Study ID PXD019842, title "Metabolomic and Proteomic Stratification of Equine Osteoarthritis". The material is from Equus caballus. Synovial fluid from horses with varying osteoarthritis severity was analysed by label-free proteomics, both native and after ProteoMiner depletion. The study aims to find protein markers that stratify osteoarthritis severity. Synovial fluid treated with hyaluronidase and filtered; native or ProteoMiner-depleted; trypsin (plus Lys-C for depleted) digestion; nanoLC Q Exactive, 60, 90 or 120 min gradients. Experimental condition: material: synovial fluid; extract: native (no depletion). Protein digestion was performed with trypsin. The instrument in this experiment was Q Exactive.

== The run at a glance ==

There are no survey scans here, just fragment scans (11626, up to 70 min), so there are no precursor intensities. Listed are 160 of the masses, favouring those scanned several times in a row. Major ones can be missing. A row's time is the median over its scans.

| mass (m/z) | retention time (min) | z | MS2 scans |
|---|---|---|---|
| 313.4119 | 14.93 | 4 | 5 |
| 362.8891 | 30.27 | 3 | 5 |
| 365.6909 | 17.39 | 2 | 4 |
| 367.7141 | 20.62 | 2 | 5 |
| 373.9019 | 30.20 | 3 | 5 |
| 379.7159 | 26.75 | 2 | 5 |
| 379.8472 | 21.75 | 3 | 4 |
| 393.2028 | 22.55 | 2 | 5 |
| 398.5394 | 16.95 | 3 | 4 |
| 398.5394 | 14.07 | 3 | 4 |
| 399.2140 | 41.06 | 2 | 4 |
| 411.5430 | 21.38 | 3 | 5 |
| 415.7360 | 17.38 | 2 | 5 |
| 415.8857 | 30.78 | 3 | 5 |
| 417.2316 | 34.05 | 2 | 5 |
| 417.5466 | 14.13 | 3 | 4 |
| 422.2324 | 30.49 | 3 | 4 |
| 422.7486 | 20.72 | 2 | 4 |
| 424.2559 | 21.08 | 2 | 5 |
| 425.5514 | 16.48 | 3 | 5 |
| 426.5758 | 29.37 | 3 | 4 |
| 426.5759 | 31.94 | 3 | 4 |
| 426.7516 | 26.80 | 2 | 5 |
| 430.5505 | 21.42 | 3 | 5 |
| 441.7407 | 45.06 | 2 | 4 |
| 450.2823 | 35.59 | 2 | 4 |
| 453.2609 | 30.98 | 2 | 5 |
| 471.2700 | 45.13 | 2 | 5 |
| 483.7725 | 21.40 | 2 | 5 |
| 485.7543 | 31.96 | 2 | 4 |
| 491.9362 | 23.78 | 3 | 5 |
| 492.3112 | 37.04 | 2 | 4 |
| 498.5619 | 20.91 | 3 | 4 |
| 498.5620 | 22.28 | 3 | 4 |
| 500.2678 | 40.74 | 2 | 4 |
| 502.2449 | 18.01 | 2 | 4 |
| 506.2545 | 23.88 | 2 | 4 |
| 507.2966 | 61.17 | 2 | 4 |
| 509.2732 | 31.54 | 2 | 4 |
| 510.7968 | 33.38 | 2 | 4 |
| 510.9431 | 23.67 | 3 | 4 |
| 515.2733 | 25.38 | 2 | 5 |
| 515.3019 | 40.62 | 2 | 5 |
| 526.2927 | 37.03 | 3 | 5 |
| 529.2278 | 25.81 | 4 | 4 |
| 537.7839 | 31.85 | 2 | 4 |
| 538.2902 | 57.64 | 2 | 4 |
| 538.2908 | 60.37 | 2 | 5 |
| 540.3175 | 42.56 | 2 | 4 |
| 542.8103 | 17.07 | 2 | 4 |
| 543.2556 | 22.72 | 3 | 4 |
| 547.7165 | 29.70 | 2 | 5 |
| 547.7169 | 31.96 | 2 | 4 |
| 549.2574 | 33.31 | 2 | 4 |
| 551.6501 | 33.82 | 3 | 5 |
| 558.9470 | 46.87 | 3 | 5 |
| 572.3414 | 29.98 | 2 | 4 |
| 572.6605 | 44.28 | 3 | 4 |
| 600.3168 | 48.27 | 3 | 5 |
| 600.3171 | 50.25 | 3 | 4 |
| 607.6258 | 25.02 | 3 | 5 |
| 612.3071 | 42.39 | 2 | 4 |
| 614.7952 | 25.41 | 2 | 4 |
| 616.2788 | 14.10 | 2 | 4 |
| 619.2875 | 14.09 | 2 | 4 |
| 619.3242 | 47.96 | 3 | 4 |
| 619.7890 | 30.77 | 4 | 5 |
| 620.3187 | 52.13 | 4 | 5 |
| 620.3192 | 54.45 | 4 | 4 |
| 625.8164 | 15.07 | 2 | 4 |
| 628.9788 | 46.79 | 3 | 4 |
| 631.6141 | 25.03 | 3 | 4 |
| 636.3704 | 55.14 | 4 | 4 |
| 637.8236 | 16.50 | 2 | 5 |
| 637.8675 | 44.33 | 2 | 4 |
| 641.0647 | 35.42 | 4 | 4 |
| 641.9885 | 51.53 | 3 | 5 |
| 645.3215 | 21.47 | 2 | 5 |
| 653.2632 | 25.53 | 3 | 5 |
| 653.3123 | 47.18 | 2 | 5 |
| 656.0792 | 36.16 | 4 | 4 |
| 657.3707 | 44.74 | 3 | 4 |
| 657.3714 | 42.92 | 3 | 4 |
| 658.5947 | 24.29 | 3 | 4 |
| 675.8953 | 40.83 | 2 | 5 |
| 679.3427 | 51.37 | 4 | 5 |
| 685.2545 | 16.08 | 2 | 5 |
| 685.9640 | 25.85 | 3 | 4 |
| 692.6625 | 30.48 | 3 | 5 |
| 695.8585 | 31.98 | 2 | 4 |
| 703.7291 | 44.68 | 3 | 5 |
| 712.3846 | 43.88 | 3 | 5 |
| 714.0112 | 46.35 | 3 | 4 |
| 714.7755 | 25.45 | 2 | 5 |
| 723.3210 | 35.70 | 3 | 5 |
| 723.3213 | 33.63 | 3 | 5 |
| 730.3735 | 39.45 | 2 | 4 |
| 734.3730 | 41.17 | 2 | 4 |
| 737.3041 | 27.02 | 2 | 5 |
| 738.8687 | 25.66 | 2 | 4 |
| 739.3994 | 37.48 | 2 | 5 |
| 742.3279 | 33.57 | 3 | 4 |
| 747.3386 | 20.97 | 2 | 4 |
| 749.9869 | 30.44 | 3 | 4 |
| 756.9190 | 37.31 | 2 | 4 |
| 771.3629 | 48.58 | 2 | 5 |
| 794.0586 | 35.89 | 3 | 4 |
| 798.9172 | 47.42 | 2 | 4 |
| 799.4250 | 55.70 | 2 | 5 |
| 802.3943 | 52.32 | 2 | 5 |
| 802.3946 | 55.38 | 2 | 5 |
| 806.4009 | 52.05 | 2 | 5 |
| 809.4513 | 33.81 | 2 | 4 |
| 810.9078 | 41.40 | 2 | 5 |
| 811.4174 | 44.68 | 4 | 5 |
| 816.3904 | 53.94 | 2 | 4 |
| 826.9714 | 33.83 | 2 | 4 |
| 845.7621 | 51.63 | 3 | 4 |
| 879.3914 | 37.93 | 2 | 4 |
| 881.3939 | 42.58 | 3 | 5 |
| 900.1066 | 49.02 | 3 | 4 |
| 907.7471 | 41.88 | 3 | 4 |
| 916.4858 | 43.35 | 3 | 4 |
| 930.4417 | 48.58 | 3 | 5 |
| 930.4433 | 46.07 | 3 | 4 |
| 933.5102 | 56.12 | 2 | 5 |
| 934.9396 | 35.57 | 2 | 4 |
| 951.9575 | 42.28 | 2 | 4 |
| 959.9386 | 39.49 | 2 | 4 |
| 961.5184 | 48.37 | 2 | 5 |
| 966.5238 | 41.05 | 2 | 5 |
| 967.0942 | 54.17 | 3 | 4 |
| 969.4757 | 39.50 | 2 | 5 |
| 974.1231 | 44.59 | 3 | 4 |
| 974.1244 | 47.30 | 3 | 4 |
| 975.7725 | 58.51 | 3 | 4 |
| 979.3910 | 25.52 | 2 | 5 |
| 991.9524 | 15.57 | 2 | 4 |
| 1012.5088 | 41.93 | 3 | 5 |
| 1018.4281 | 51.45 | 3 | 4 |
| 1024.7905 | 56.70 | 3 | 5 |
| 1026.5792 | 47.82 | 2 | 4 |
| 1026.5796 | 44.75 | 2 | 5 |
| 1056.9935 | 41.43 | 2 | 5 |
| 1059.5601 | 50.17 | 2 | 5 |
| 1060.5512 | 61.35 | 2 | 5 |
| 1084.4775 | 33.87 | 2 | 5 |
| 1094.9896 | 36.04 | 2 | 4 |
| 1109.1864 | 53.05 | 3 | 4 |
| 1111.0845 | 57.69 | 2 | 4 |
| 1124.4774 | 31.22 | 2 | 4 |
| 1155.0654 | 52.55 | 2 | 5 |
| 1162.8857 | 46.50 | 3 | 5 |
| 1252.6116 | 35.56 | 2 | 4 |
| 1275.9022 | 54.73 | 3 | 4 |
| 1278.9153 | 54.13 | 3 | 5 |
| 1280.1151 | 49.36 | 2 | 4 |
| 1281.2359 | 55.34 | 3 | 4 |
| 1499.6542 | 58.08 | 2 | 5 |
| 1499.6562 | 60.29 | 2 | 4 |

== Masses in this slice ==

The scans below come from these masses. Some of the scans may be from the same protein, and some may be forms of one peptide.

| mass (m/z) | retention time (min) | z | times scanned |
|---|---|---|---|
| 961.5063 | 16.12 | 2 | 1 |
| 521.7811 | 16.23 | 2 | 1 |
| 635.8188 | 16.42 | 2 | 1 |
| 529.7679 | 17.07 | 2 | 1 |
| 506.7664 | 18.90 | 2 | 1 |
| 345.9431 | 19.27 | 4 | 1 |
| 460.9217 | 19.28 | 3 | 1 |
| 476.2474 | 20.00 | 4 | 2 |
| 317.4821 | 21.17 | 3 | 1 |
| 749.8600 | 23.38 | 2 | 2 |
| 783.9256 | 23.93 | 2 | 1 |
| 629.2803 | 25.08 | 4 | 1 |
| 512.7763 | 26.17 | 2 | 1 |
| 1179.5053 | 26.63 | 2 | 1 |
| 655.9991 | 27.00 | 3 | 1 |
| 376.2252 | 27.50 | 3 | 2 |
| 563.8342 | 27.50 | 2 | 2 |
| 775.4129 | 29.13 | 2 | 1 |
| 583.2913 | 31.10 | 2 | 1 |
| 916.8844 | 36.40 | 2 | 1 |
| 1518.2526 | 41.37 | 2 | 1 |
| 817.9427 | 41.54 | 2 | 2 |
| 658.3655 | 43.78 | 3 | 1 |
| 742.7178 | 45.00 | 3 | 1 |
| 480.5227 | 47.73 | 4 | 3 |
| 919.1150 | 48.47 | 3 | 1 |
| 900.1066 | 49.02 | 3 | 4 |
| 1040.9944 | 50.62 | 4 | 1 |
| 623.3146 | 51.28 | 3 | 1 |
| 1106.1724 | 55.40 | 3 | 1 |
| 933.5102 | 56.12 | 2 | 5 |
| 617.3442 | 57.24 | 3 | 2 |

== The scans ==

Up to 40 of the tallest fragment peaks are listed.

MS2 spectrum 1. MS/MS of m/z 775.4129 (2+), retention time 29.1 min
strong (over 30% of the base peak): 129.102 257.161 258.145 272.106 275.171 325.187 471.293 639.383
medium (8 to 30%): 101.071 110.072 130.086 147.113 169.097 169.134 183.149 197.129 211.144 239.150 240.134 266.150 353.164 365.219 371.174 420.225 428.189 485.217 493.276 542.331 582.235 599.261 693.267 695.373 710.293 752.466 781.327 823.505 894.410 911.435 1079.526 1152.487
Matched peaks:
ion	m/z
Q immonium	101.07
y1-H2O	129.10
y1-NH3	130.09
y1	147.11
PA internal	169.10
PV-CO internal	169.13
LP-CO internal	183.15
PV internal	197.13
LP internal	211.14
y2-H2O	257.16
y2-NH3	258.15
PAP internal	266.15
b2	272.11
y2	275.17
PVQ internal	325.19
b3-H2O	353.16
PAPV internal	365.22
b3	371.17
NNQA internal	428.19
y4	471.29
b4	485.22
PAPVQ internal	493.28
y5	542.33
b5-NH3	582.24
b5	599.26
y6	639.38
b6-NH3	710.29
y7	752.47
b7-NH3	781.33
y8	823.51
b8-NH3	894.41
b8	911.44
b10	1079.53
Rank 1: C[Pyro-carbamidomethyl]KVNNQALPAPVQK
Reliability: favoured, 75%
Competing matches: another sequence or form (outside chance, 25%)
Source protein: a variant or close relative of Immunoglobulin heavy constant mu (IGHM, A0A5F5PLA4), if the peptide is right

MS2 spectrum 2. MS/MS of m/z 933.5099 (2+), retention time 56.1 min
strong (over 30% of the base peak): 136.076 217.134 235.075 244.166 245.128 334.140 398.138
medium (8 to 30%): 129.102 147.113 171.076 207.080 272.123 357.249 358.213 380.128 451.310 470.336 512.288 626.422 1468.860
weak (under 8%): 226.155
Matched peaks:
ion	m/z
y1-H2O	129.10
Y immonium	136.08
y1	147.11
b2-CH4SO	171.08
a2	207.08
PF-CO internal	217.13
y2-H2O	226.16
b2	235.08
y2	244.17
PF internal	245.13
VDG internal	272.12
b3-CH4SO	334.14
y3	357.25
PFL internal	358.21
b3-H2O	380.13
b3	398.14
y4	470.34
y6	626.42
Rank 1: M[Oxidation]SYPFLATVVDGVLLPK
Reliability: probable, 90%
Source protein: Carboxylic ester hydrolase (LOC100050685, A0A9L0SFT5)

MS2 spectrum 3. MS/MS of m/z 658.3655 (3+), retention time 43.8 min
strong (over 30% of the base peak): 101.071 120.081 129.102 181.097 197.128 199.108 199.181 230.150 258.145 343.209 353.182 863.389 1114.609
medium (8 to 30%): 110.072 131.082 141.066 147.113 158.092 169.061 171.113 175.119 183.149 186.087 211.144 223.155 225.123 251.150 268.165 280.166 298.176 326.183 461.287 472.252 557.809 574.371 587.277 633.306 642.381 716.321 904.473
Matched peaks:
ion	m/z
Q immonium	101.07
F immonium	120.08
y1-H2O	129.10
y1	147.11
a2	199.18
y2-NH3	258.15
y10++	557.81
y8	904.47
y10	1114.61
Rank 1: ILPTVMGFPLSEGKLDQK
Reliability: uncertain, 60%
Competing matches: another sequence or form (uncertain, 40%)
Source protein: Carboxylic ester hydrolase (LOC100050685, A0A9L0SFT5), if the peptide is right

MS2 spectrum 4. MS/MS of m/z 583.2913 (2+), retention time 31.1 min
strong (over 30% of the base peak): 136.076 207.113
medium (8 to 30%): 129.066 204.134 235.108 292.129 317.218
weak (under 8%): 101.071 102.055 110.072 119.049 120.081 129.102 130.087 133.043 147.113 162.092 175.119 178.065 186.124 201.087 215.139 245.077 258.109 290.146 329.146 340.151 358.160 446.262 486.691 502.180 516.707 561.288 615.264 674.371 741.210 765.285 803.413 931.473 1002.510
Matched peaks:
ion	m/z
AG-CO internal	101.07
E immonium	102.06
AG internal	129.07
y1-H2O	129.10
y1-NH3	130.09
Y immonium	136.08
y1	147.11
y2-H2O	186.12
AE internal	201.09
y2	204.13
a2	207.11
b2	235.11
DE internal	245.08
GAE internal	258.11
b3	292.13
y3	317.22
AGAE internal	329.15
EID-H2O internal	340.15
EID internal	358.16
y4	446.26
y5	561.29
y6	674.37
y7	803.41
y9	931.47
y10	1002.51
Rank 1: YAGAEIDELGK
Reliability: secure, 99%
Source protein: Phosphatidylethanolamine-binding protein 1 (PEBP1, A0A9L0SR42)

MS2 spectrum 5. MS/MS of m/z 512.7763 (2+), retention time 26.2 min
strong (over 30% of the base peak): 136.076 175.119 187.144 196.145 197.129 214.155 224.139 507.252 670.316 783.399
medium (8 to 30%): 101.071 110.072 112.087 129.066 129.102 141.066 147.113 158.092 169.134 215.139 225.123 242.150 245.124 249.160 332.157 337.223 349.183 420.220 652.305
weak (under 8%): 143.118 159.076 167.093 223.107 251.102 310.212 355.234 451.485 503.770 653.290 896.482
Matched peaks:
ion	m/z
a1	101.07
R-NH3 immonium	112.09
Y immonium	136.08
SA-H2O internal	141.07
y1-NH3	158.09
SA internal	159.08
y1	175.12
a2	214.16
YS-CO internal	223.11
b2-H2O	224.14
b2-NH3	225.12
b2	242.15
y2-NH3	245.12
YS internal	251.10
y3-NH3	332.16
b3-H2O	337.22
y3	349.18
b3	355.23
y4	420.22
parent-H2O++	503.77
y5	507.25
y6-H2O	652.31
y6-NH3	653.29
y6	670.32
y7	783.40
y8	896.48
Rank 1: QLIYSASSR
Reliability: favoured, 75%
Competing matches: another sequence or form (outside chance, 25%)

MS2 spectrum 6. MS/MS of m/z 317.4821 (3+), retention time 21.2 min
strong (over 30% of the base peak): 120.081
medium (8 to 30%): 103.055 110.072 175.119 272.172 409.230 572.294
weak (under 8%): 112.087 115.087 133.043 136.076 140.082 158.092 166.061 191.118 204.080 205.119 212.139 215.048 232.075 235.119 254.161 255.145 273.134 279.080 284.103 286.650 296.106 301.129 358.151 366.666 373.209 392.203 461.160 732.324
Matched peaks:
ion	m/z
H immonium	110.07
R-NH3 immonium	112.09
F immonium	120.08
C(cam) immonium	133.04
Y immonium	136.08
y1-NH3	158.09
y1	175.12
a2	191.12
AC[Carbamidomethyl]-CO internal	204.08
y3++	205.12
AC[Carbamidomethyl] internal	232.08
HP internal	235.12
y2-H2O	254.16
y2-NH3	255.15
y2	272.17
YH-CO internal	273.13
y4++	286.65
YH internal	301.13
y5-NH3++	358.15
y5++	366.67
y3-NH3	392.20
y3	409.23
C[Carbamidomethyl]YH internal	461.16
y4	572.29
y5	732.32
Rank 1: FAC[Carbamidomethyl]YHPR
Reliability: secure, 99%
Source protein: C4a anaphylatoxin (LOC100059239, A0A9L0R7H5)

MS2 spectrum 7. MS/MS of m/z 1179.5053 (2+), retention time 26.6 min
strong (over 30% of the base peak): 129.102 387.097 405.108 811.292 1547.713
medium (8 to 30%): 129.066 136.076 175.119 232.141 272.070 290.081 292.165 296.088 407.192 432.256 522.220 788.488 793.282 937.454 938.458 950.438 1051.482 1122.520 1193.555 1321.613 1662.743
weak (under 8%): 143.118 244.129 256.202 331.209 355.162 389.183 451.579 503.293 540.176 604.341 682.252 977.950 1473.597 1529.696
Matched peaks:
ion	m/z
Y immonium	136.08
y1	175.12
y2	232.14
KD internal	244.13
b2-H2O	272.07
b2	290.08
YK internal	292.17
y3	331.21
PEQ internal	355.16
b3-H2O	387.10
b3	405.11
DYK internal	407.19
y4	432.26
y5	503.29
DYKD internal	522.22
y6	604.34
b6-H2O	793.28
b6	811.29
y9	950.44
y10	1051.48
y11	1122.52
y12	1193.56
y13	1321.61
y15-H2O	1529.70
y15	1547.71
y16	1662.74
Rank 1: EC[Carbamidomethyl]DYKDPEQAATGEC[Carbamidomethyl]TATVGR
Reliability: secure, 99%
Source protein: Thiol proteinase inhibitor (KNG1, F7C0D9)

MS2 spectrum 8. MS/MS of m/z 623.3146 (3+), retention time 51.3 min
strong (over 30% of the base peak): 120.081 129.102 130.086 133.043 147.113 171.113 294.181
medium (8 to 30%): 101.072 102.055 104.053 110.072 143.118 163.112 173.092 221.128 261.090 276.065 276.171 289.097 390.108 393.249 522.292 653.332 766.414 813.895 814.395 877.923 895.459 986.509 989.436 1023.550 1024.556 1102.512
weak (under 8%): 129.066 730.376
Matched peaks:
ion	m/z
GA-CO internal	101.07
E immonium	102.06
M immonium	104.05
F immonium	120.08
GA internal	129.07
y1-H2O	129.10
y1-NH3	130.09
C(cam) immonium	133.04
a2	143.12
y1	147.11
b2	171.11
ME internal	261.09
C[Carbamidomethyl]D internal	276.07
y2-H2O	276.17
GAC[Carbamidomethyl] internal	289.10
y2	294.18
C[Carbamidomethyl]DN internal	390.11
y3	393.25
y4	522.29
y5	653.33
y6	766.41
y13++	813.90
y13++ iso1	814.40
y15++	877.92
y7	895.46
y8	1023.55
y8 iso1	1024.56
b10	1102.51
Rank 1: LGAC[Carbamidomethyl]DNTLKELMEVFK
Reliability: secure, 99%
Source protein: Antithrombin-III (SERPINC1, A0A9L0S3J2)

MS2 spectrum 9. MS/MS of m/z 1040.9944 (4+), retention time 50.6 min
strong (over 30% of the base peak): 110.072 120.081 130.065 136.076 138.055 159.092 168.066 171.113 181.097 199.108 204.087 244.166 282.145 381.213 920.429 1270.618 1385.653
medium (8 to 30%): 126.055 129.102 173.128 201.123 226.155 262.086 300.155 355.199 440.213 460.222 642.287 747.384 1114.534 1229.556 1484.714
Matched peaks:
ion	m/z
H immonium	110.07
F immonium	120.08
y1-H2O	129.10
Y immonium	136.08
W immonium	159.09
a2	171.11
TV-CO internal	173.13
b2-H2O	181.10
b2	199.11
TV internal	201.12
y2-H2O	226.16
y2	244.17
TC[Carbamidomethyl] internal	262.09
b3-H2O	282.15
b3	300.16
y3-H2O	355.20
b4-H2O	381.21
PDVQ internal	440.21
VTC[Carbamidomethyl]V internal	460.22
b6-H2O	642.29
y7	747.38
b17++	920.43
y10	1114.53
y12	1270.62
y13	1385.65
y14	1484.71
Rank 1: TPTVTC[Carbamidomethyl]VVVDVGHDFPDVQFNWYVDGVETHTATTEPK
Reliability: probable, 90%
Source protein: Immunoglobulin heavy constant mu (IGHM, A0A5F5PLA4)

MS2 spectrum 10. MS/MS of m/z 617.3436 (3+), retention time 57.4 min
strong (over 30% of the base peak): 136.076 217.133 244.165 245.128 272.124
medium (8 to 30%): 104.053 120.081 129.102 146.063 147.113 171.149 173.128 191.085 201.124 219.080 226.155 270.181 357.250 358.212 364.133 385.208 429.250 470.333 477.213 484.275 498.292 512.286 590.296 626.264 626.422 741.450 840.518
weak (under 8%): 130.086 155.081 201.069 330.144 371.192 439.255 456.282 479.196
Compared with scan 2, this peptide measures about 16.00 Da lighter. Recurring here: that scan's y1, y2, y3, y4 and y6. Moved by the same mass: scan 2's b2 to 219.08.
Matched peaks:
ion	m/z
M immonium	104.05
F immonium	120.08
y1-H2O	129.10
y1-NH3	130.09
Y immonium	136.08
y1	147.11
TV-CO internal	173.13
a2	191.09
b2-H2O	201.07
TV internal	201.12
PF-CO internal	217.13
b2	219.08
y2-H2O	226.16
y2	244.17
PF internal	245.13
GVL internal	270.18
VDG internal	272.12
y3	357.25
PFL internal	358.21
b3-H2O	364.13
VVDG internal	371.19
DGVL internal	385.21
PFLA internal	429.25
y4	470.33
b4	479.20
b5	626.26
y6	626.42
y7	741.45
y8	840.52
Rank 1: MSYPFLATVVDGVLLPK
Reliability: secure, 99%
Source protein: Carboxylic ester hydrolase (LOC100050685, A0A9L0SFT5)

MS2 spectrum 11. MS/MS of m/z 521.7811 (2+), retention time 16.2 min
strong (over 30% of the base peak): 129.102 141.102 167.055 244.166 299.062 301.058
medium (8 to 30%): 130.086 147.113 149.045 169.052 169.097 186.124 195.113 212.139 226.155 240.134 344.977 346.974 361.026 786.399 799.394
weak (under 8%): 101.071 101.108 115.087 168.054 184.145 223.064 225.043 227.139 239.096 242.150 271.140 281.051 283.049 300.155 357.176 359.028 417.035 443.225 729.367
Matched peaks:
ion	m/z
Q immonium	101.07
K immonium	101.11
y1-H2O	129.10
y1-NH3	130.09
y1	147.11
y2-H2O	226.16
y2-NH3	227.14
y5-NH3++	242.15
y2	244.17
b3	300.16
DLQ internal	357.18
b8	799.39
Rank 1: ADLQDGKAPK
Reliability: probable, 90%
Source protein: Coiled-coil domain containing 196 (CCDC196, A0A9L0RLP2)

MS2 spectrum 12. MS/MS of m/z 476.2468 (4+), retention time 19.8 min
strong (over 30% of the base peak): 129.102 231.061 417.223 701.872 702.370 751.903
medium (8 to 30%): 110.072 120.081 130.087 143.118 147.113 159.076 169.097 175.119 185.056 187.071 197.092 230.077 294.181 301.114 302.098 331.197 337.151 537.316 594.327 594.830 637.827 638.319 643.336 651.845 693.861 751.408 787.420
Matched peaks:
ion	m/z
y1-H2O	129.10
y1-NH3	130.09
y1	147.11
b2-NH3	197.09
NDA internal	301.11
y3	331.20
y10++	594.33
y10++ iso1	594.83
y11-NH3++	643.34
y11++	651.85
y12-NH3++	693.86
y12++	702.37
y13++	751.90
y14++	787.42
Rank 1: VNDAVTN[Deamidated]DRVQTTRPSK
Reliability: uncertain, 60%
Competing matches: VNDAVTNDRVQ[Deamidated]TTRPSK (outside chance, 25%); another sequence or form (outside chance, 15%)
Same sequence; the site is what is uncertain.
Source protein: Immmunoglobulin lambda light chain variable region (IGL, A0A0A1E3X7)

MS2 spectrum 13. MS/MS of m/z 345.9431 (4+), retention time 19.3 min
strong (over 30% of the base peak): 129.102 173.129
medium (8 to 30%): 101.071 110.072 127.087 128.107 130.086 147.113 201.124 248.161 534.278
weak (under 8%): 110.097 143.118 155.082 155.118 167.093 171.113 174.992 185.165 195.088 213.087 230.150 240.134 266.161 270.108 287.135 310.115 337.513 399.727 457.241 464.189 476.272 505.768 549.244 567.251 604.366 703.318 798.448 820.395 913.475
Matched peaks:
ion	m/z
H immonium	110.07
GP-CO internal	127.09
y1-H2O	129.10
y1-NH3	130.09
IG-CO internal	143.12
y1	147.11
GP internal	155.08
GH-CO internal	167.09
IG internal	171.11
a2	173.13
GH internal	195.09
b2	201.12
PD internal	213.09
y2-H2O	230.15
y2	248.16
HK internal	266.16
GPD internal	270.11
DGH internal	310.12
y9+++	337.51
y7++	399.73
y8++	457.24
y4	476.27
y9++	505.77
y10++	534.28
y5	604.37
y7	798.45
y8	913.48
Rank 1: TVIGPDGHKEVTK
Reliability: secure, 99%
Source protein: Fibrinogen alpha chain (FGA, A0A3Q2HTG2)

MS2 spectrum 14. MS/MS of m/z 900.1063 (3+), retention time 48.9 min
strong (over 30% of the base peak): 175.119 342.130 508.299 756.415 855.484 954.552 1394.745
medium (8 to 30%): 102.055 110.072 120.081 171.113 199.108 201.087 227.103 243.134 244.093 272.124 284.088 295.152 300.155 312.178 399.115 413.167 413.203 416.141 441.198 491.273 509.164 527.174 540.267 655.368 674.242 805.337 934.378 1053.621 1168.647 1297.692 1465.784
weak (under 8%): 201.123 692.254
Matched peaks:
ion	m/z
a1	102.06
H immonium	110.07
F immonium	120.08
VA internal	171.11
y1	175.12
PE-CO internal	199.11
AE internal	201.09
VT internal	201.12
PE internal	227.10
LE internal	243.13
DQ internal	244.09
AEA internal	272.12
b3-H2O	284.09
y2-NH3	295.15
EVA internal	300.16
y2	312.18
PED internal	342.13
b4-H2O	399.12
APED internal	413.17
GDDQ internal	416.14
PEDV internal	441.20
y4-NH3	491.27
y4	508.30
b5-H2O	527.17
PEDVV internal	540.27
y5	655.37
b6-H2O	674.24
b6	692.25
y6	756.42
b7	805.34
y7	855.48
b8	934.38
y8	954.55
y9	1053.62
y10	1168.65
y11	1297.69
y12	1394.75
y13	1465.78
Rank 1: EGDDQFLEVAEAPEDVVVTFPVHR
Reliability: secure, 99%
Source protein: Alpha-1-B glycoprotein (A1BG, F6VJR6)

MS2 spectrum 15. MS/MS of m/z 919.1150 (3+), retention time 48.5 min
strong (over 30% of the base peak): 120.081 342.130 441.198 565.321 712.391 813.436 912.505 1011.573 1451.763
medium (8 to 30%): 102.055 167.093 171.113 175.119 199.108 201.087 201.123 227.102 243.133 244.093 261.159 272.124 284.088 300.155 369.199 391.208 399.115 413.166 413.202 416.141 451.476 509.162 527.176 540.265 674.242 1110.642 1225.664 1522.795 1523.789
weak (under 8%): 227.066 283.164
Matched peaks:
ion	m/z
a1	102.06
F immonium	120.08
VA internal	171.11
y1	175.12
PE-CO internal	199.11
AE internal	201.09
VT internal	201.12
PE internal	227.10
LE internal	243.13
DQ internal	244.09
FL internal	261.16
AEA internal	272.12
y4++	283.16
b3-H2O	284.09
EVA internal	300.16
PED internal	342.13
y2	369.20
PVH[Carbamidomethyl] internal	391.21
b4-H2O	399.12
APED internal	413.17
GDDQ internal	416.14
PEDV internal	441.20
b5-H2O	527.18
PEDVV internal	540.27
y4	565.32
b6-H2O	674.24
y5	712.39
y6	813.44
y7	912.51
y8	1011.57
y9	1110.64
y10	1225.66
y12	1451.76
y13	1522.80
y13 iso1	1523.79
Rank 1: EGDDQFLEVAEAPEDVVVTFPVH[Carbamidomethyl]R
Reliability: uncertain, 40%
Competing matches: another sequence or form (uncertain, 60%)
Source protein: Alpha-1-B glycoprotein (A1BG, F6VJR6), if the peptide is right

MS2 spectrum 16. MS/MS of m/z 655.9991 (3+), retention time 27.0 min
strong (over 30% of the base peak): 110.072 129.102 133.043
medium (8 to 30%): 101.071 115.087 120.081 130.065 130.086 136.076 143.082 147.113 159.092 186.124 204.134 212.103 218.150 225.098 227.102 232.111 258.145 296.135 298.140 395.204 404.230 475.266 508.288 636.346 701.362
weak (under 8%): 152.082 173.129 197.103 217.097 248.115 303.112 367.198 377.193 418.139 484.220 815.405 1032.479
Matched peaks:
ion	m/z
Q immonium	101.07
H immonium	110.07
y1-H2O	129.10
y1-NH3	130.09
y1	147.11
W immonium	159.09
GK internal	186.12
a2	197.10
NP internal	212.10
y2	218.15
b2	225.10
PE internal	227.10
SAV internal	258.15
b3	296.14
PEA internal	298.14
b4-H2O	377.19
b4	395.20
y3	404.23
y4	475.27
PEAW internal	484.22
b5	508.29
b6	636.35
y6	701.36
y7	815.41
Rank 1: HSAVLQNTDGKNPEAWAK
Reliability: secure, 99%
Source protein: Transferrin (TF, F6PKE1)

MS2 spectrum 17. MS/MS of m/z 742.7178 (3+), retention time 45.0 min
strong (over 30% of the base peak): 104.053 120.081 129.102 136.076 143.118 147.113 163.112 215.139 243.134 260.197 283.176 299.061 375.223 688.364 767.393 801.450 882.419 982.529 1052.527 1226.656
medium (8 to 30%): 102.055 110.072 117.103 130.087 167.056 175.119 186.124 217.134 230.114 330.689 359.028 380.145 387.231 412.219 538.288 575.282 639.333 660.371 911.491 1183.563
Matched peaks:
ion	m/z
E immonium	102.06
M immonium	104.05
y1-H2O	129.10
y1-NH3	130.09
Y immonium	136.08
y1	147.11
GK internal	186.12
a2	215.14
GAT internal	230.11
b2	243.13
y2	260.20
PGK internal	283.18
y3	375.22
TYD internal	380.15
EPGK internal	412.22
y4	538.29
PGKEY internal	575.28
y5	639.33
PGKEYL internal	688.36
y7	767.39
y8	882.42
y10	1052.53
y11	1183.56
Rank 1: LEPGKEYLIMGLDGATYDLK
Reliability: secure, 99%
Source protein: C4a anaphylatoxin (LOC100059239, A0A9L0R7H5)

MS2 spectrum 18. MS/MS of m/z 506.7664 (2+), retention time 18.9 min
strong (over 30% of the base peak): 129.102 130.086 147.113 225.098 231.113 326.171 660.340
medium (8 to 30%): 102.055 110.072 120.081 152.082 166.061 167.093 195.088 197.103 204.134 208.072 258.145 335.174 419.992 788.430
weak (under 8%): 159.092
Matched peaks:
ion	m/z
H immonium	110.07
y1-H2O	129.10
y1-NH3	130.09
y1	147.11
a2	197.10
y2	204.13
b2	225.10
PLD internal	326.17
y3	335.17
y6	660.34
y7	788.43
Rank 1: SHKPLDMGK
Reliability: secure, 99%
Source protein: C4a anaphylatoxin (LOC100059239, A0A9L0R7H5)

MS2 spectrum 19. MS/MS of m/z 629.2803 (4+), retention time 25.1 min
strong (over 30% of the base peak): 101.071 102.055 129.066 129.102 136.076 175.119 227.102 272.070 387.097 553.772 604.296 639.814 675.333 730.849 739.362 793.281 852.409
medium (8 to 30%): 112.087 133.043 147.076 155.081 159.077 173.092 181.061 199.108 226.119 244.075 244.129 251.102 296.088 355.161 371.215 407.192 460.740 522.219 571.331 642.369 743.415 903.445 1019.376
Matched peaks:
ion	m/z
Q immonium	101.07
a1	102.06
R-NH3 immonium	112.09
C(cam) immonium	133.04
Y immonium	136.08
AT-H2O internal	155.08
TG internal	159.08
AT internal	173.09
y1	175.12
PE-CO internal	199.11
PE internal	227.10
KD internal	244.13
b2-H2O	272.07
PEQ internal	355.16
y3-NH3	371.22
b3-H2O	387.10
DYK internal	407.19
y8++	460.74
DYKD internal	522.22
y10++	553.77
y5-NH3	571.33
y11++	604.30
y12++	639.81
y6-NH3	642.37
y13++	675.33
y14-NH3++	730.85
y14++	739.36
y7-NH3	743.42
b6-H2O	793.28
y16++	852.41
y8-NH3	903.45
b8-H2O	1019.38
Rank 1: EC[Carbamidomethyl]DYKDPEQAATGEC[Carbamidomethyl]TATVGRR
Reliability: probable, 90%
Source protein: Thiol proteinase inhibitor (KNG1, F7C0D9)

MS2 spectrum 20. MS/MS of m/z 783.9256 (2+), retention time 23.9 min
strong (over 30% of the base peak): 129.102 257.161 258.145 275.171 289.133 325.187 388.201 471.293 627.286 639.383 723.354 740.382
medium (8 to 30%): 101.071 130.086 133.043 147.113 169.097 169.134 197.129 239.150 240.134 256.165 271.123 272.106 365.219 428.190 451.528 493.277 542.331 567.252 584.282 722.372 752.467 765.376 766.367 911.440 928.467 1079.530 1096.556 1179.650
Matched peaks:
ion	m/z
Q immonium	101.07
y1-H2O	129.10
y1-NH3	130.09
a1	133.04
y1	147.11
PA internal	169.10
PV-CO internal	169.13
PV internal	197.13
y2-H2O	257.16
y2-NH3	258.15
b2-H2O	271.12
b2-NH3	272.11
y2	275.17
b2	289.13
PVQ internal	325.19
PAPV internal	365.22
b3	388.20
NNQA internal	428.19
y4	471.29
PAPVQ internal	493.28
y5	542.33
y6	639.38
y7	752.47
b8-NH3	911.44
b8	928.47
b10-NH3	1079.53
b10	1096.56
y11	1179.65
Rank 1: C[Carbamidomethyl]KVNNQALPAPVQK
Reliability: secure, 99%
Source protein: a variant or close relative of Immunoglobulin heavy constant mu (IGHM, A0A5F5PLA4)

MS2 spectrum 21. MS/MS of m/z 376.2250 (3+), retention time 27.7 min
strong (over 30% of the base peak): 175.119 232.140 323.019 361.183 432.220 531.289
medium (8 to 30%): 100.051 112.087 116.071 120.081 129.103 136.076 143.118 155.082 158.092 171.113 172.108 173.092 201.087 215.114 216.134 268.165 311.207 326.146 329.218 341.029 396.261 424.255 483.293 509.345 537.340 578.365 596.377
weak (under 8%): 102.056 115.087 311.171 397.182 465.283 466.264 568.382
Matched peaks:
ion	m/z
E immonium	102.06
R-NH3 immonium	112.09
GI-CO internal	143.12
PG internal	155.08
y1-NH3	158.09
GI internal	171.11
AE-CO internal	173.09
y1	175.12
AE internal	201.09
y2-NH3	215.11
b2	216.13
y2	232.14
LPG internal	268.17
b3-H2O	311.21
b3	329.22
y3	361.18
KLPG internal	396.26
y4	432.22
b5-H2O	465.28
b5-NH3	466.26
b5	483.29
y5	531.29
a6	568.38
b6-H2O	578.37
b6	596.38
Rank 1: SKLPGIVAEGR
Reliability: secure, 99%
Source protein: Antithrombin-III (SERPINC1, A0A9L0S3J2)

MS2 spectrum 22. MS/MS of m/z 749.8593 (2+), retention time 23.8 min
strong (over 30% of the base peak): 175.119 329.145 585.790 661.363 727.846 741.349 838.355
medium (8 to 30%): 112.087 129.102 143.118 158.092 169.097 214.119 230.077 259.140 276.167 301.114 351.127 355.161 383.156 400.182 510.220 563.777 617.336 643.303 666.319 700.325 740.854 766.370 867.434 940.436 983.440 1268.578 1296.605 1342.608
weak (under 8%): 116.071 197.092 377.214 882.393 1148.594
Matched peaks:
ion	m/z
R-NH3 immonium	112.09
y1-NH3	158.09
y1	175.12
b2-NH3	197.09
b2	214.12
y2-NH3	259.14
y2	276.17
b3	351.13
y3	377.21
DGVQ internal	400.18
y12++	643.30
y6	661.36
y13++	700.33
parent-H2O++	740.85
parent-NH3++	741.35
b8	838.36
y11	1148.59
y12-NH3	1268.58
Rank 1: VNDAVTTDGVQTTR + a sodium ion in place of a proton (+21.982 Da) (site open)
Reliability: probable, 90%
Source protein: Immmunoglobulin lambda light chain variable region (IGL, A0A0A1E4R8)

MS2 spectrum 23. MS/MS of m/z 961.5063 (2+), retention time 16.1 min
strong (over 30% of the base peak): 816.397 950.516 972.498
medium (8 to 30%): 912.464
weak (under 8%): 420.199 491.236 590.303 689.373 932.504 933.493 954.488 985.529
Matched peaks:
ion	m/z
PGQH internal	420.20
y7-NH3	933.49
y7	950.52
b10-H2O	954.49
b10	972.50
Rank 1: AKPGPGQHQAPAQWRHR
Reliability: uncertain, 40%
Competing matches: another sequence or form (uncertain, 60%)
Source protein: Epidermal growth factor-like protein 7 (EGFL7, A0A3Q2GWF2), if the peptide is right

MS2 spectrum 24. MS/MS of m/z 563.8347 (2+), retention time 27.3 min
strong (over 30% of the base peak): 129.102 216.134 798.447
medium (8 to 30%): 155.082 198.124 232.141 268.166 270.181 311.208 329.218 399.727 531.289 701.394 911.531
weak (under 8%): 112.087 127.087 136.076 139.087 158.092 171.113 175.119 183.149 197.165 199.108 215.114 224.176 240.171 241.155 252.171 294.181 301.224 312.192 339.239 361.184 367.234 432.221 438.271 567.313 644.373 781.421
Same neutral mass as scan 21, in a different charge state and at about the same time. Shared peaks include that scan's b2, b3, y1, y2, y3, y4 and y5.
Matched peaks:
ion	m/z
R-NH3 immonium	112.09
PG-CO internal	127.09
PG internal	155.08
y1-NH3	158.09
GI internal	171.11
y1	175.12
b2-H2O	198.12
b2-NH3	199.11
y2-NH3	215.11
b2	216.13
y2	232.14
LPG internal	268.17
GIV internal	270.18
a3	301.22
b3-H2O	311.21
b3-NH3	312.19
b3	329.22
KLP internal	339.24
y3	361.18
PGIV internal	367.23
y8++	399.73
y4	432.22
PGIVA internal	438.27
y5	531.29
PGIVAE internal	567.31
y6	644.37
y7	701.39
y8-NH3	781.42
y8	798.45
y9	911.53
Rank 1: SKLPGIVAEGR
Reliability: secure, 99%
Source protein: Antithrombin-III (SERPINC1, A0A9L0S3J2)

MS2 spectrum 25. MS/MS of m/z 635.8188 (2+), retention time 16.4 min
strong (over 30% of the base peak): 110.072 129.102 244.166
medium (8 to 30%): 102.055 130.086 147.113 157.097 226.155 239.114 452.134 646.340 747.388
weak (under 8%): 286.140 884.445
Matched peaks:
ion	m/z
E immonium	102.06
H immonium	110.07
a2	129.10
y1-NH3	130.09
y1	147.11
b2	157.10
y2-H2O	226.16
TH internal	239.11
y2	244.17
b3	286.14
y6	646.34
y7	747.39
y8	884.45
Rank 1: GVETHTATTEPK
Reliability: secure, 99%
Source protein: Immunoglobulin heavy constant mu (IGHM, A0A5F5PLA4)

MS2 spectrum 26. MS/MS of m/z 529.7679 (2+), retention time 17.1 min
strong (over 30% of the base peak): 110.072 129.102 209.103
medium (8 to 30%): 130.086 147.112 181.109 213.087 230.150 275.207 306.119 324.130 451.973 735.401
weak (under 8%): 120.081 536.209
Matched peaks:
ion	m/z
H immonium	110.07
F immonium	120.08
y1-H2O	129.10
y1-NH3	130.09
y1	147.11
a2	181.11
b2	209.10
DP internal	213.09
TK internal	230.15
y2	275.21
b3-H2O	306.12
b3	324.13
b5	536.21
y6	735.40
Rank 1: HADPDFTKK
Reliability: secure, 99%
Source protein: Inter-alpha-trypsin inhibitor heavy chain 2 (ITIH2, F7DAF6)

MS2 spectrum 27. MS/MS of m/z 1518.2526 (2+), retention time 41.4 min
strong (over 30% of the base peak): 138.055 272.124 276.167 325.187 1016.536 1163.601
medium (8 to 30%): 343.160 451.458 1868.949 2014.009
Matched peaks:
ion	m/z
b3	272.12
y2	276.17
PVQ internal	325.19
b4	343.16
y10	1016.54
y11	1163.60
y17	1868.95
Rank 1: DGVAQEPVQVGSPTIEHQFPLGAVTSDTR
Reliability: uncertain, 60%
Competing matches: another sequence or form (uncertain, 40%)
Source protein: Alpha-1-B glycoprotein (A1BG, F6VJR6), if the peptide is right

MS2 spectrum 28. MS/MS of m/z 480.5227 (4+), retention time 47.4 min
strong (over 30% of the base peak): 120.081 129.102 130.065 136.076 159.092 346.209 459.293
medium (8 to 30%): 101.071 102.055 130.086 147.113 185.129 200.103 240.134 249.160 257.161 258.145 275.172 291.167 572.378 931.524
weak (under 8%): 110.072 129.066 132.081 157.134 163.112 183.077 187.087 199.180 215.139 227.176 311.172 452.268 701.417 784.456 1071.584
Matched peaks:
ion	m/z
Q immonium	101.07
E immonium	102.06
F immonium	120.08
y1-H2O	129.10
y1-NH3	130.09
y1	147.11
LA-CO internal	157.13
W immonium	159.09
LA internal	185.13
LL-CO internal	199.18
AQ internal	200.10
LL internal	227.18
y2-H2O	257.16
y2-NH3	258.15
y2	275.17
y3	346.21
y4	459.29
y5	572.38
y6	701.42
b7	784.46
b8	931.52
Rank 1: LKDKEVAFWTELLAQK
Reliability: secure, 99%
Source protein: Carboxylic ester hydrolase (LOC100050685, A0A9L0SFT5)

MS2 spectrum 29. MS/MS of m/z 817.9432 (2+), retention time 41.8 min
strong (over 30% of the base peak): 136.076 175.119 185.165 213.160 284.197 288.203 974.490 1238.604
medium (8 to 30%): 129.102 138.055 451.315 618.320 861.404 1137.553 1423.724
Matched peaks:
ion	m/z
Y immonium	136.08
y1	175.12
a2	185.17
b2	213.16
b3	284.20
y2	288.20
y5	618.32
y7	861.40
y8	974.49
y9	1137.55
y10	1238.60
Rank 1: VLAITYLNESQDLR
Reliability: secure, 99%
Source protein: Histidine-rich glycoprotein (hrg, A0A915VF08)

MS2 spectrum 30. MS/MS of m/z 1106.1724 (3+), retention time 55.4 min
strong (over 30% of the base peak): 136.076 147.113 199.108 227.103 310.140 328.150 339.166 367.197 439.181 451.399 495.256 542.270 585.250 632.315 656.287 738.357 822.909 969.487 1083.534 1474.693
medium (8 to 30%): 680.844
Matched peaks: no assignments
Rank 1: unidentified

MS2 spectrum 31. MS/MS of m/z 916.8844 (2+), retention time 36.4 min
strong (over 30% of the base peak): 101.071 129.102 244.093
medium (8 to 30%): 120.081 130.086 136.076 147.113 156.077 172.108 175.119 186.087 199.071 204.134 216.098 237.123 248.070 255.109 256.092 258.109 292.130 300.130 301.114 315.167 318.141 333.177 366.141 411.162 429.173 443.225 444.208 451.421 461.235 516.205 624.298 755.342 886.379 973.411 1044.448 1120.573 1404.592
Matched peaks:
ion	m/z
a1	101.07
y1-H2O	129.10
y1-NH3	130.09
Y immonium	136.08
y1	147.11
GQ internal	186.09
y2	204.13
a2	216.10
b2	244.09
SC[Carbamidomethyl] internal	248.07
QE internal	258.11
YQ internal	292.13
b3	301.11
y3-H2O	315.17
y3	333.18
b4-H2O	411.16
b4	429.17
y4-H2O	443.23
y4-NH3	444.21
y4	461.24
b5	516.21
y5	624.30
y6	755.34
y7	886.38
y8	973.41
y9	1044.45
y12	1404.59
Rank 1: [Carbamidomethyl]-ADGQSC[Carbamidomethyl]LASMMYQEGK
Reliability: favoured, 70%
Competing matches: AD[Carbamidomethyl]GQSC[Carbamidomethyl]LASMMYQEGK (outside chance, 5%); another sequence or form (outside chance, 25%)
Same sequence; the site is what is uncertain.
Source protein: Antithrombin-III (SERPINC1, A0A9L0S3J2), if the peptide is right

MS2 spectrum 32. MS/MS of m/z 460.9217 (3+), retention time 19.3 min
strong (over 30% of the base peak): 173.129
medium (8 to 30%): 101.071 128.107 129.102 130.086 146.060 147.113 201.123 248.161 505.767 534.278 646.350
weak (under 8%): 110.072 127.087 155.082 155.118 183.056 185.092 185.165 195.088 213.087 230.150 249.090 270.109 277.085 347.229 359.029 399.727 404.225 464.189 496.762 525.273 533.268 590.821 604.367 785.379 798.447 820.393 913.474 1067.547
Same neutral mass as scan 13, at another charge and at about the same time. The peaks in common include that scan's y1, y2, y5, y7, y7++, y8, y9++ and y10++.
Matched peaks:
ion	m/z
H immonium	110.07
GP-CO internal	127.09
y1-H2O	129.10
y1-NH3	130.09
y1	147.11
GP internal	155.08
a2	173.13
PD-CO internal	185.09
GH internal	195.09
b2	201.12
PD internal	213.09
y2-H2O	230.15
y2	248.16
GPD internal	270.11
y3	347.23
y7++	399.73
y9-H2O++	496.76
y9++	505.77
y10-H2O++	525.27
y10++	534.28
y11++	590.82
y5	604.37
y7	798.45
y8	913.47
y10	1067.55
Rank 1: TVIGPDGHKEVTK
Reliability: secure, 99%
Source protein: Fibrinogen alpha chain (FGA, A0A3Q2HTG2)

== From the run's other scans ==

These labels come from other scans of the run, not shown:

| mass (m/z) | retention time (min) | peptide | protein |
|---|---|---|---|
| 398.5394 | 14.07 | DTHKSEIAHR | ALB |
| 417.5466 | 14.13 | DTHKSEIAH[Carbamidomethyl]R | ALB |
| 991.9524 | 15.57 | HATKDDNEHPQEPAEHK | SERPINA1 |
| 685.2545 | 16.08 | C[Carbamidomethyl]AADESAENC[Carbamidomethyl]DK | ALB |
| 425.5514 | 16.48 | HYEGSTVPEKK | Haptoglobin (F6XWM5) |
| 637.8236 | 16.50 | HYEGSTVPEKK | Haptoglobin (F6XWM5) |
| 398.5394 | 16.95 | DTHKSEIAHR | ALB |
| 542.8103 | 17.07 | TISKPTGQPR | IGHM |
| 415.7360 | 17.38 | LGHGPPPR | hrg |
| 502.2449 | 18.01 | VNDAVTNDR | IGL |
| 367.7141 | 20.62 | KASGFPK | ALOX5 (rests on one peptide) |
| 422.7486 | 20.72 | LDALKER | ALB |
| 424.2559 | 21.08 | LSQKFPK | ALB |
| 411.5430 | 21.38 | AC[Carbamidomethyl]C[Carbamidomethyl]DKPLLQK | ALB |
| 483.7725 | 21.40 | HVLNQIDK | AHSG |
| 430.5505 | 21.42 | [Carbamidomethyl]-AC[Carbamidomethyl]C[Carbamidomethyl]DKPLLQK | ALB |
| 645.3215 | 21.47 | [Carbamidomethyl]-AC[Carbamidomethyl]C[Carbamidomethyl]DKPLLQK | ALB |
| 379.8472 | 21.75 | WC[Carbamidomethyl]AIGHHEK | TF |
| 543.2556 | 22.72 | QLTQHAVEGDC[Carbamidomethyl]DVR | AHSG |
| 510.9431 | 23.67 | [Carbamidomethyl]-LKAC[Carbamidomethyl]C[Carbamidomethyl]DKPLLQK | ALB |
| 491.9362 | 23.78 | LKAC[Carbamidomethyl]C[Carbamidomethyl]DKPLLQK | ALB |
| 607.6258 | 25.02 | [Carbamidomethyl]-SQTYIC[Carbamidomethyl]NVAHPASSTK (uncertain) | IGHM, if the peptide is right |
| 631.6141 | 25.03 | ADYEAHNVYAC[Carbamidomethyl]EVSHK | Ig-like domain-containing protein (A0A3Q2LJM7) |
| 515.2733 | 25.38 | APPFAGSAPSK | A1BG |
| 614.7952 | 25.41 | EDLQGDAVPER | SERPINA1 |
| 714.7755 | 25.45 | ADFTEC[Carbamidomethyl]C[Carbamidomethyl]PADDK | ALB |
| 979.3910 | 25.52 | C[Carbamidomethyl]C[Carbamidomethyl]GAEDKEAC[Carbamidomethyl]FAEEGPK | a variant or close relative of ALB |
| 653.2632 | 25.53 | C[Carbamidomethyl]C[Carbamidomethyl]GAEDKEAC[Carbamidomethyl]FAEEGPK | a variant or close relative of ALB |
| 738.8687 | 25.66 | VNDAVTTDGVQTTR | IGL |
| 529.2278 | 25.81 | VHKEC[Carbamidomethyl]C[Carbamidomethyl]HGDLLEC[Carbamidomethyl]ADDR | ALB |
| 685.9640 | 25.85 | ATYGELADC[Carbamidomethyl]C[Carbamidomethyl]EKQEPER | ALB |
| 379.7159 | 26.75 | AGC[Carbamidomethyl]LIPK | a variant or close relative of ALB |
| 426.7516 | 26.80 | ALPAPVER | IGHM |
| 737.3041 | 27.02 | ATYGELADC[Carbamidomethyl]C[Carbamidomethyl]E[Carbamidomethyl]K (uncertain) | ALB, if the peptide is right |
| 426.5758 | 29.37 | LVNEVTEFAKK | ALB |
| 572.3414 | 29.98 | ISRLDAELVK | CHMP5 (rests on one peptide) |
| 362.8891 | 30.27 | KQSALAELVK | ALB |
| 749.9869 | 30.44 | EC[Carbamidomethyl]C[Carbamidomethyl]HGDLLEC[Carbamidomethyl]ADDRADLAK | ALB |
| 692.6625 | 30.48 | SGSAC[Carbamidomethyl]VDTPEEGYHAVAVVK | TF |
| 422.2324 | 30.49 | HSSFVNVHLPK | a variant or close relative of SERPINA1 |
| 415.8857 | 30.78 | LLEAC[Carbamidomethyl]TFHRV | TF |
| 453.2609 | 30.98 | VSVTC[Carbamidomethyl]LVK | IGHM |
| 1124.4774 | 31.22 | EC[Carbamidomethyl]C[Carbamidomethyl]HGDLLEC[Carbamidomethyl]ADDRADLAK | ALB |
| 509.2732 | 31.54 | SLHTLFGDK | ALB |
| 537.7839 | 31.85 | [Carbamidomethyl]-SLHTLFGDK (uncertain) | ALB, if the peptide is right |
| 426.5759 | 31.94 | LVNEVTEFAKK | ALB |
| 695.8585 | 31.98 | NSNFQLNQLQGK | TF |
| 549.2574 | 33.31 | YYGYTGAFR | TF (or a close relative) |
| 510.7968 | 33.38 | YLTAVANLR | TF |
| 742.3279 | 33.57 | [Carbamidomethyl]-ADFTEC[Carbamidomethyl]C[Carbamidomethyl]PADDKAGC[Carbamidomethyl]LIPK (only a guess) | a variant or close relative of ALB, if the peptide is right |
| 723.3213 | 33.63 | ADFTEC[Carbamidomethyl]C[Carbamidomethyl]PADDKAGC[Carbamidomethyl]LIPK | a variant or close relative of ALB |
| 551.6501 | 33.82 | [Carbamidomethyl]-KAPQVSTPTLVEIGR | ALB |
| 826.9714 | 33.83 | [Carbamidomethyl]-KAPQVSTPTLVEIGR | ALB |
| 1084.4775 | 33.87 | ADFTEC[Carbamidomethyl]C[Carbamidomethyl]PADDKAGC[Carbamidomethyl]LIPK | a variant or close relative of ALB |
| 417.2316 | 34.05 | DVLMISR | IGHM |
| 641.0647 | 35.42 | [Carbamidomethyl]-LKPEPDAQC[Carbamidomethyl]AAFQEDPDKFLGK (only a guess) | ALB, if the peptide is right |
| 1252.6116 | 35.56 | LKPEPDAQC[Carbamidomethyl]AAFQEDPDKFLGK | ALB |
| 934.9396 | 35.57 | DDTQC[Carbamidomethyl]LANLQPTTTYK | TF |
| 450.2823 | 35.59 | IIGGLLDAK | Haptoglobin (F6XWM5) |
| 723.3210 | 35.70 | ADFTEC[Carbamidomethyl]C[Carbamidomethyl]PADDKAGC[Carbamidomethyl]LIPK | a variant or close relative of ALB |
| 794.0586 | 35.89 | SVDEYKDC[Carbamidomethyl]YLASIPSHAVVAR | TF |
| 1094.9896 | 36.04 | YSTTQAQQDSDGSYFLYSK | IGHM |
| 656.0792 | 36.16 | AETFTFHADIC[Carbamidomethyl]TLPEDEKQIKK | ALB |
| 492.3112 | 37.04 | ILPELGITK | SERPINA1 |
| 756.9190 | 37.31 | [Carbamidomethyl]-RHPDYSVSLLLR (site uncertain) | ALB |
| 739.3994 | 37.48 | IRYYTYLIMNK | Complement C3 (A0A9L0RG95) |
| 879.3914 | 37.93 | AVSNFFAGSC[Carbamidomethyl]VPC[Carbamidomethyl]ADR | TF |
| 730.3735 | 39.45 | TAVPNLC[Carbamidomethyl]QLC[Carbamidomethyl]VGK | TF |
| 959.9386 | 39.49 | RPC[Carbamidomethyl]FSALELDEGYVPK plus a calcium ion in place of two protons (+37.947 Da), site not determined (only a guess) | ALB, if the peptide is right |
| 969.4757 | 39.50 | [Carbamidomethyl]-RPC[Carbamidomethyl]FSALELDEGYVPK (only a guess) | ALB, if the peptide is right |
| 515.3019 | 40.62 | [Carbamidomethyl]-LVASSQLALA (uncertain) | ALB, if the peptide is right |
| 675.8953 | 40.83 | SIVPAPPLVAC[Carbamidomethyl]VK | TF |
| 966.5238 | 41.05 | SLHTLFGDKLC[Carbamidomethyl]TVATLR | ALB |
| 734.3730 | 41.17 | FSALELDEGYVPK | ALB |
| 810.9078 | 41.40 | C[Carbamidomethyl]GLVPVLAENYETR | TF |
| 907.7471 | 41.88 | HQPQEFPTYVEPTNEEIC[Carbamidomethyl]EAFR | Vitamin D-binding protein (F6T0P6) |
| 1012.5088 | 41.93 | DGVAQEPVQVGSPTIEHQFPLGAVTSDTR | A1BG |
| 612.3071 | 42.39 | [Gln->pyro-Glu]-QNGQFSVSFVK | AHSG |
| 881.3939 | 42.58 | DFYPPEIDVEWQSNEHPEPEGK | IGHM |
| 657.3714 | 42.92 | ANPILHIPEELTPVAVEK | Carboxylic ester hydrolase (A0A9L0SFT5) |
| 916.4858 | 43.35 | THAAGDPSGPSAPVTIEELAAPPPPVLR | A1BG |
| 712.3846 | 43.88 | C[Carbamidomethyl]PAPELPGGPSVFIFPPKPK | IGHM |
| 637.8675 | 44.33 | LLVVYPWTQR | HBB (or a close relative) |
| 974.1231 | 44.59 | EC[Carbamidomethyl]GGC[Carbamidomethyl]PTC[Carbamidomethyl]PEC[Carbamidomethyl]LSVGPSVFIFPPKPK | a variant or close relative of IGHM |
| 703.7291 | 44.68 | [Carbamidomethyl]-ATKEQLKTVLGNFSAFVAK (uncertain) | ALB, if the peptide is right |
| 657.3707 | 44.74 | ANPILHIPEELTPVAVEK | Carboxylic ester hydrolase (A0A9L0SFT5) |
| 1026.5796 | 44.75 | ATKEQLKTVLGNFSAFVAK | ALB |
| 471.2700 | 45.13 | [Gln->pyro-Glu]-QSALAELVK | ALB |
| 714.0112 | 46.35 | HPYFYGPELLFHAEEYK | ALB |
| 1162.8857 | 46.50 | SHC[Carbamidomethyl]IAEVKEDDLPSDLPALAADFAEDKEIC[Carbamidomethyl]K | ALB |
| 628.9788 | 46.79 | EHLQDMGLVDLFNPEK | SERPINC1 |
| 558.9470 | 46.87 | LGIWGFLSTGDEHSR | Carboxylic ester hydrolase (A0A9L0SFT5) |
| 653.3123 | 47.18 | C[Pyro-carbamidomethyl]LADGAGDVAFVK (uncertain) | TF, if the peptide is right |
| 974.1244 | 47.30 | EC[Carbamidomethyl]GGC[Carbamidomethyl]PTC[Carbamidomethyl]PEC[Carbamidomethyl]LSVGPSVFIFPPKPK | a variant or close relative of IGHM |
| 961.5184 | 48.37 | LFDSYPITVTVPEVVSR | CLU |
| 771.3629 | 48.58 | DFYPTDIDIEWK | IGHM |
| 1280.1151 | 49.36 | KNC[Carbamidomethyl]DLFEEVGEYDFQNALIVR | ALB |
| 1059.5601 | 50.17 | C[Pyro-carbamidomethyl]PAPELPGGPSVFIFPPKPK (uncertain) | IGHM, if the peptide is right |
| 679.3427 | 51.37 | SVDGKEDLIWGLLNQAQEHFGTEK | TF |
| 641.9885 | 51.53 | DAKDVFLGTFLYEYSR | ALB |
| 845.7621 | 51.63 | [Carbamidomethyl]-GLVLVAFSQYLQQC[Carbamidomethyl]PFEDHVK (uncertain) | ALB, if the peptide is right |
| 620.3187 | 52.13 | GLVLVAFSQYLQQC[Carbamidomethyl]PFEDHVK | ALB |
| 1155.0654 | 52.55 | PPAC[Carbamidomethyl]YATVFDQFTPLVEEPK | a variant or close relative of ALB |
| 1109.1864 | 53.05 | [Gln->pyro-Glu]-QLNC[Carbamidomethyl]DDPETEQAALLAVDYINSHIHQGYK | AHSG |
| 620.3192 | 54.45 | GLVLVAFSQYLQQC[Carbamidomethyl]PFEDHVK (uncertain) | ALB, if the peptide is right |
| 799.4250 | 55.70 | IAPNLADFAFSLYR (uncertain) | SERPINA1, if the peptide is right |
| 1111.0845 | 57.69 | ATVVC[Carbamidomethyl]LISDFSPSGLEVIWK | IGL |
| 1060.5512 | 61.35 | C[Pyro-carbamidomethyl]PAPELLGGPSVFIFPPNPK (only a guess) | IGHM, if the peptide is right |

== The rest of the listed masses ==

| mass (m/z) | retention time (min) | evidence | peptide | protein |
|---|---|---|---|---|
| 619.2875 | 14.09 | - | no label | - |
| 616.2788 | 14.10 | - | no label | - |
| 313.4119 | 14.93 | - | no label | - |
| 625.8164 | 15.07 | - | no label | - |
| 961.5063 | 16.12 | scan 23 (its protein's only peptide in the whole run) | AKPGPGQHQAPAQWRHR (only a guess) | EGFL7, if the peptide is right (rests on one peptide) |
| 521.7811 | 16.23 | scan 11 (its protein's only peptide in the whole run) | ADLQDGKAPK | CCDC196 (rests on one peptide) |
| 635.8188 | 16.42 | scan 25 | GVETHTATTEPK | IGHM |
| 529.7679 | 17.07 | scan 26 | HADPDFTKK | ITIH2 |
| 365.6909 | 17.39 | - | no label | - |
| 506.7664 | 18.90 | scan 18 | SHKPLDMGK | C4a anaphylatoxin (A0A9L0R7H5) |
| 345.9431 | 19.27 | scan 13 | TVIGPDGHKEVTK | FGA |
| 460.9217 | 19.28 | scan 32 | TVIGPDGHKEVTK | FGA |
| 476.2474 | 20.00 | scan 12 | VNDAVTN[Deamidated]DRVQTTRPSK (site uncertain) | IGL |
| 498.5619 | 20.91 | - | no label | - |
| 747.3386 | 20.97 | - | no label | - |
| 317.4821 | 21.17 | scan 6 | FAC[Carbamidomethyl]YHPR | C4a anaphylatoxin (A0A9L0R7H5) |
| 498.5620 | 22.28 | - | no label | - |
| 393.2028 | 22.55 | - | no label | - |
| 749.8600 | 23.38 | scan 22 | VNDAVTTDGVQTTR + a sodium ion in place of a proton (+21.982 Da) (site open) | IGL |
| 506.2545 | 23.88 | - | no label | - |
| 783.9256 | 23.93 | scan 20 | C[Carbamidomethyl]KVNNQALPAPVQK | a variant or close relative of IGHM |
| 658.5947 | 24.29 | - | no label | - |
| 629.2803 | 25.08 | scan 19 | EC[Carbamidomethyl]DYKDPEQAATGEC[Carbamidomethyl]TATVGRR | KNG1 |
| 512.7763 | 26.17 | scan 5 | QLIYSASSR (uncertain) | - |
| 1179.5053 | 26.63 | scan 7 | EC[Carbamidomethyl]DYKDPEQAATGEC[Carbamidomethyl]TATVGR | KNG1 |
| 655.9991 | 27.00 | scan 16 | HSAVLQNTDGKNPEAWAK | Transferrin (F6PKE1) |
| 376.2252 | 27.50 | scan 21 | SKLPGIVAEGR | SERPINC1 |
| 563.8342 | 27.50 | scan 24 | SKLPGIVAEGR | SERPINC1 |
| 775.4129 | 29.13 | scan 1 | C[Pyro-carbamidomethyl]KVNNQALPAPVQK (uncertain) | a variant or close relative of IGHM, if the peptide is right |
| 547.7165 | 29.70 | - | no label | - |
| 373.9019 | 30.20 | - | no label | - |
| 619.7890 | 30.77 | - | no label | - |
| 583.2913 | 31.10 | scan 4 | YAGAEIDELGK | PEBP1 |
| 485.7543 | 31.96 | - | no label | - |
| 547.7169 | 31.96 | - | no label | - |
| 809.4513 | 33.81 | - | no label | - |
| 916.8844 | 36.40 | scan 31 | [Carbamidomethyl]-ADGQSC[Carbamidomethyl]LASMMYQEGK (uncertain) | SERPINC1, if the peptide is right |
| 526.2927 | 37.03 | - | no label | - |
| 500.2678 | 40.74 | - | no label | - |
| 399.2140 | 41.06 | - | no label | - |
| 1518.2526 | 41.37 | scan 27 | DGVAQEPVQVGSPTIEHQFPLGAVTSDTR (uncertain) | A1BG, if the peptide is right |
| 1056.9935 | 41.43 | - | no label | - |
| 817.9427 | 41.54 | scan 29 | VLAITYLNESQDLR | hrg |
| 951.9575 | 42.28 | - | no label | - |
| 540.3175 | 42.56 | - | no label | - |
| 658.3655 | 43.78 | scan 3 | ILPTVMGFPLSEGKLDQK (uncertain) | Carboxylic ester hydrolase (A0A9L0SFT5), if the peptide is right |
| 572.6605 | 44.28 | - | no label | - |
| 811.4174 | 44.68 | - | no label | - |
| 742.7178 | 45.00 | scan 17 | LEPGKEYLIMGLDGATYDLK | C4a anaphylatoxin (A0A9L0R7H5) |
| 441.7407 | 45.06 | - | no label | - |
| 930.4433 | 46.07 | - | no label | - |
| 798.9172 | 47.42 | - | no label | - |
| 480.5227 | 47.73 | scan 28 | LKDKEVAFWTELLAQK | Carboxylic ester hydrolase (A0A9L0SFT5) |
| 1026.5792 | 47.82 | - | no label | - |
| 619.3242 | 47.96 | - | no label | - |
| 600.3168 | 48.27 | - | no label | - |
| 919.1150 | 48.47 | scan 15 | EGDDQFLEVAEAPEDVVVTFPVH[Carbamidomethyl]R (only a guess) | A1BG, if the peptide is right |
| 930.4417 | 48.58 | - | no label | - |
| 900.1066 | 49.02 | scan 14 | EGDDQFLEVAEAPEDVVVTFPVHR | A1BG |
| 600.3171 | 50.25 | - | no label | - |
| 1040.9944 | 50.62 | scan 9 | TPTVTC[Carbamidomethyl]VVVDVGHDFPDVQFNWYVDGVETHTATTEPK | IGHM |
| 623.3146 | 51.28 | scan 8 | LGAC[Carbamidomethyl]DNTLKELMEVFK | SERPINC1 |
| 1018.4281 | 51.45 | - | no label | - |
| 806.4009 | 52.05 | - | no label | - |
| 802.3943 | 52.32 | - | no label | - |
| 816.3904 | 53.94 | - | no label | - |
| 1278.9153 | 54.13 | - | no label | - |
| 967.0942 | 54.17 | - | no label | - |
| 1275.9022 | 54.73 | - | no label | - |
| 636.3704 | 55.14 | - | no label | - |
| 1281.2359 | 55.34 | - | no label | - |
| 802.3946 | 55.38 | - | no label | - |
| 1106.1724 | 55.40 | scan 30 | no label | - |
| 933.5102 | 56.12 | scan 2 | M[Oxidation]SYPFLATVVDGVLLPK | Carboxylic ester hydrolase (A0A9L0SFT5) |
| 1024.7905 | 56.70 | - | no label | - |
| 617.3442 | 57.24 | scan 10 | MSYPFLATVVDGVLLPK | Carboxylic ester hydrolase (A0A9L0SFT5) |
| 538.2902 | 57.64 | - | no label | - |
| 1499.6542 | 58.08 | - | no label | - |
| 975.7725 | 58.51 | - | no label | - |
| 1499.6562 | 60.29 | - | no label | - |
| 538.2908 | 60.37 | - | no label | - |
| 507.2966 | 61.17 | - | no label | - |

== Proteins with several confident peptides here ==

- Scans 2, 10 and 28: 2 peptides of Carboxylic ester hydrolase (LOC100050685, A0A9L0SFT5). These scans cover residues 301-317 and 525-540 of its 550 residues. Scan 3 may belong here too.
- Scans 6, 17 and 18: 3 peptides of C4a anaphylatoxin (LOC100059239, A0A9L0R7H5). These scans cover residues 615-623, 1616-1622 and 1677-1696 of its 1744 residues.
- Scans 7 and 19: 2 peptides of Thiol proteinase inhibitor (KNG1, F7C0D9). These scans cover residues 92-113 of its 429 residues.
- Scans 8, 21 and 24: 2 peptides of Antithrombin-III (SERPINC1, A0A9L0S3J2). These scans cover residues 186-201 and 443-453 of its 524 residues. Scan 31 may belong here too.
- Scans 9, 20 and 25: 3 peptides of Immunoglobulin heavy constant mu (IGHM, A0A5F5PLA4) or of its close relatives. Scan 1 may belong here too.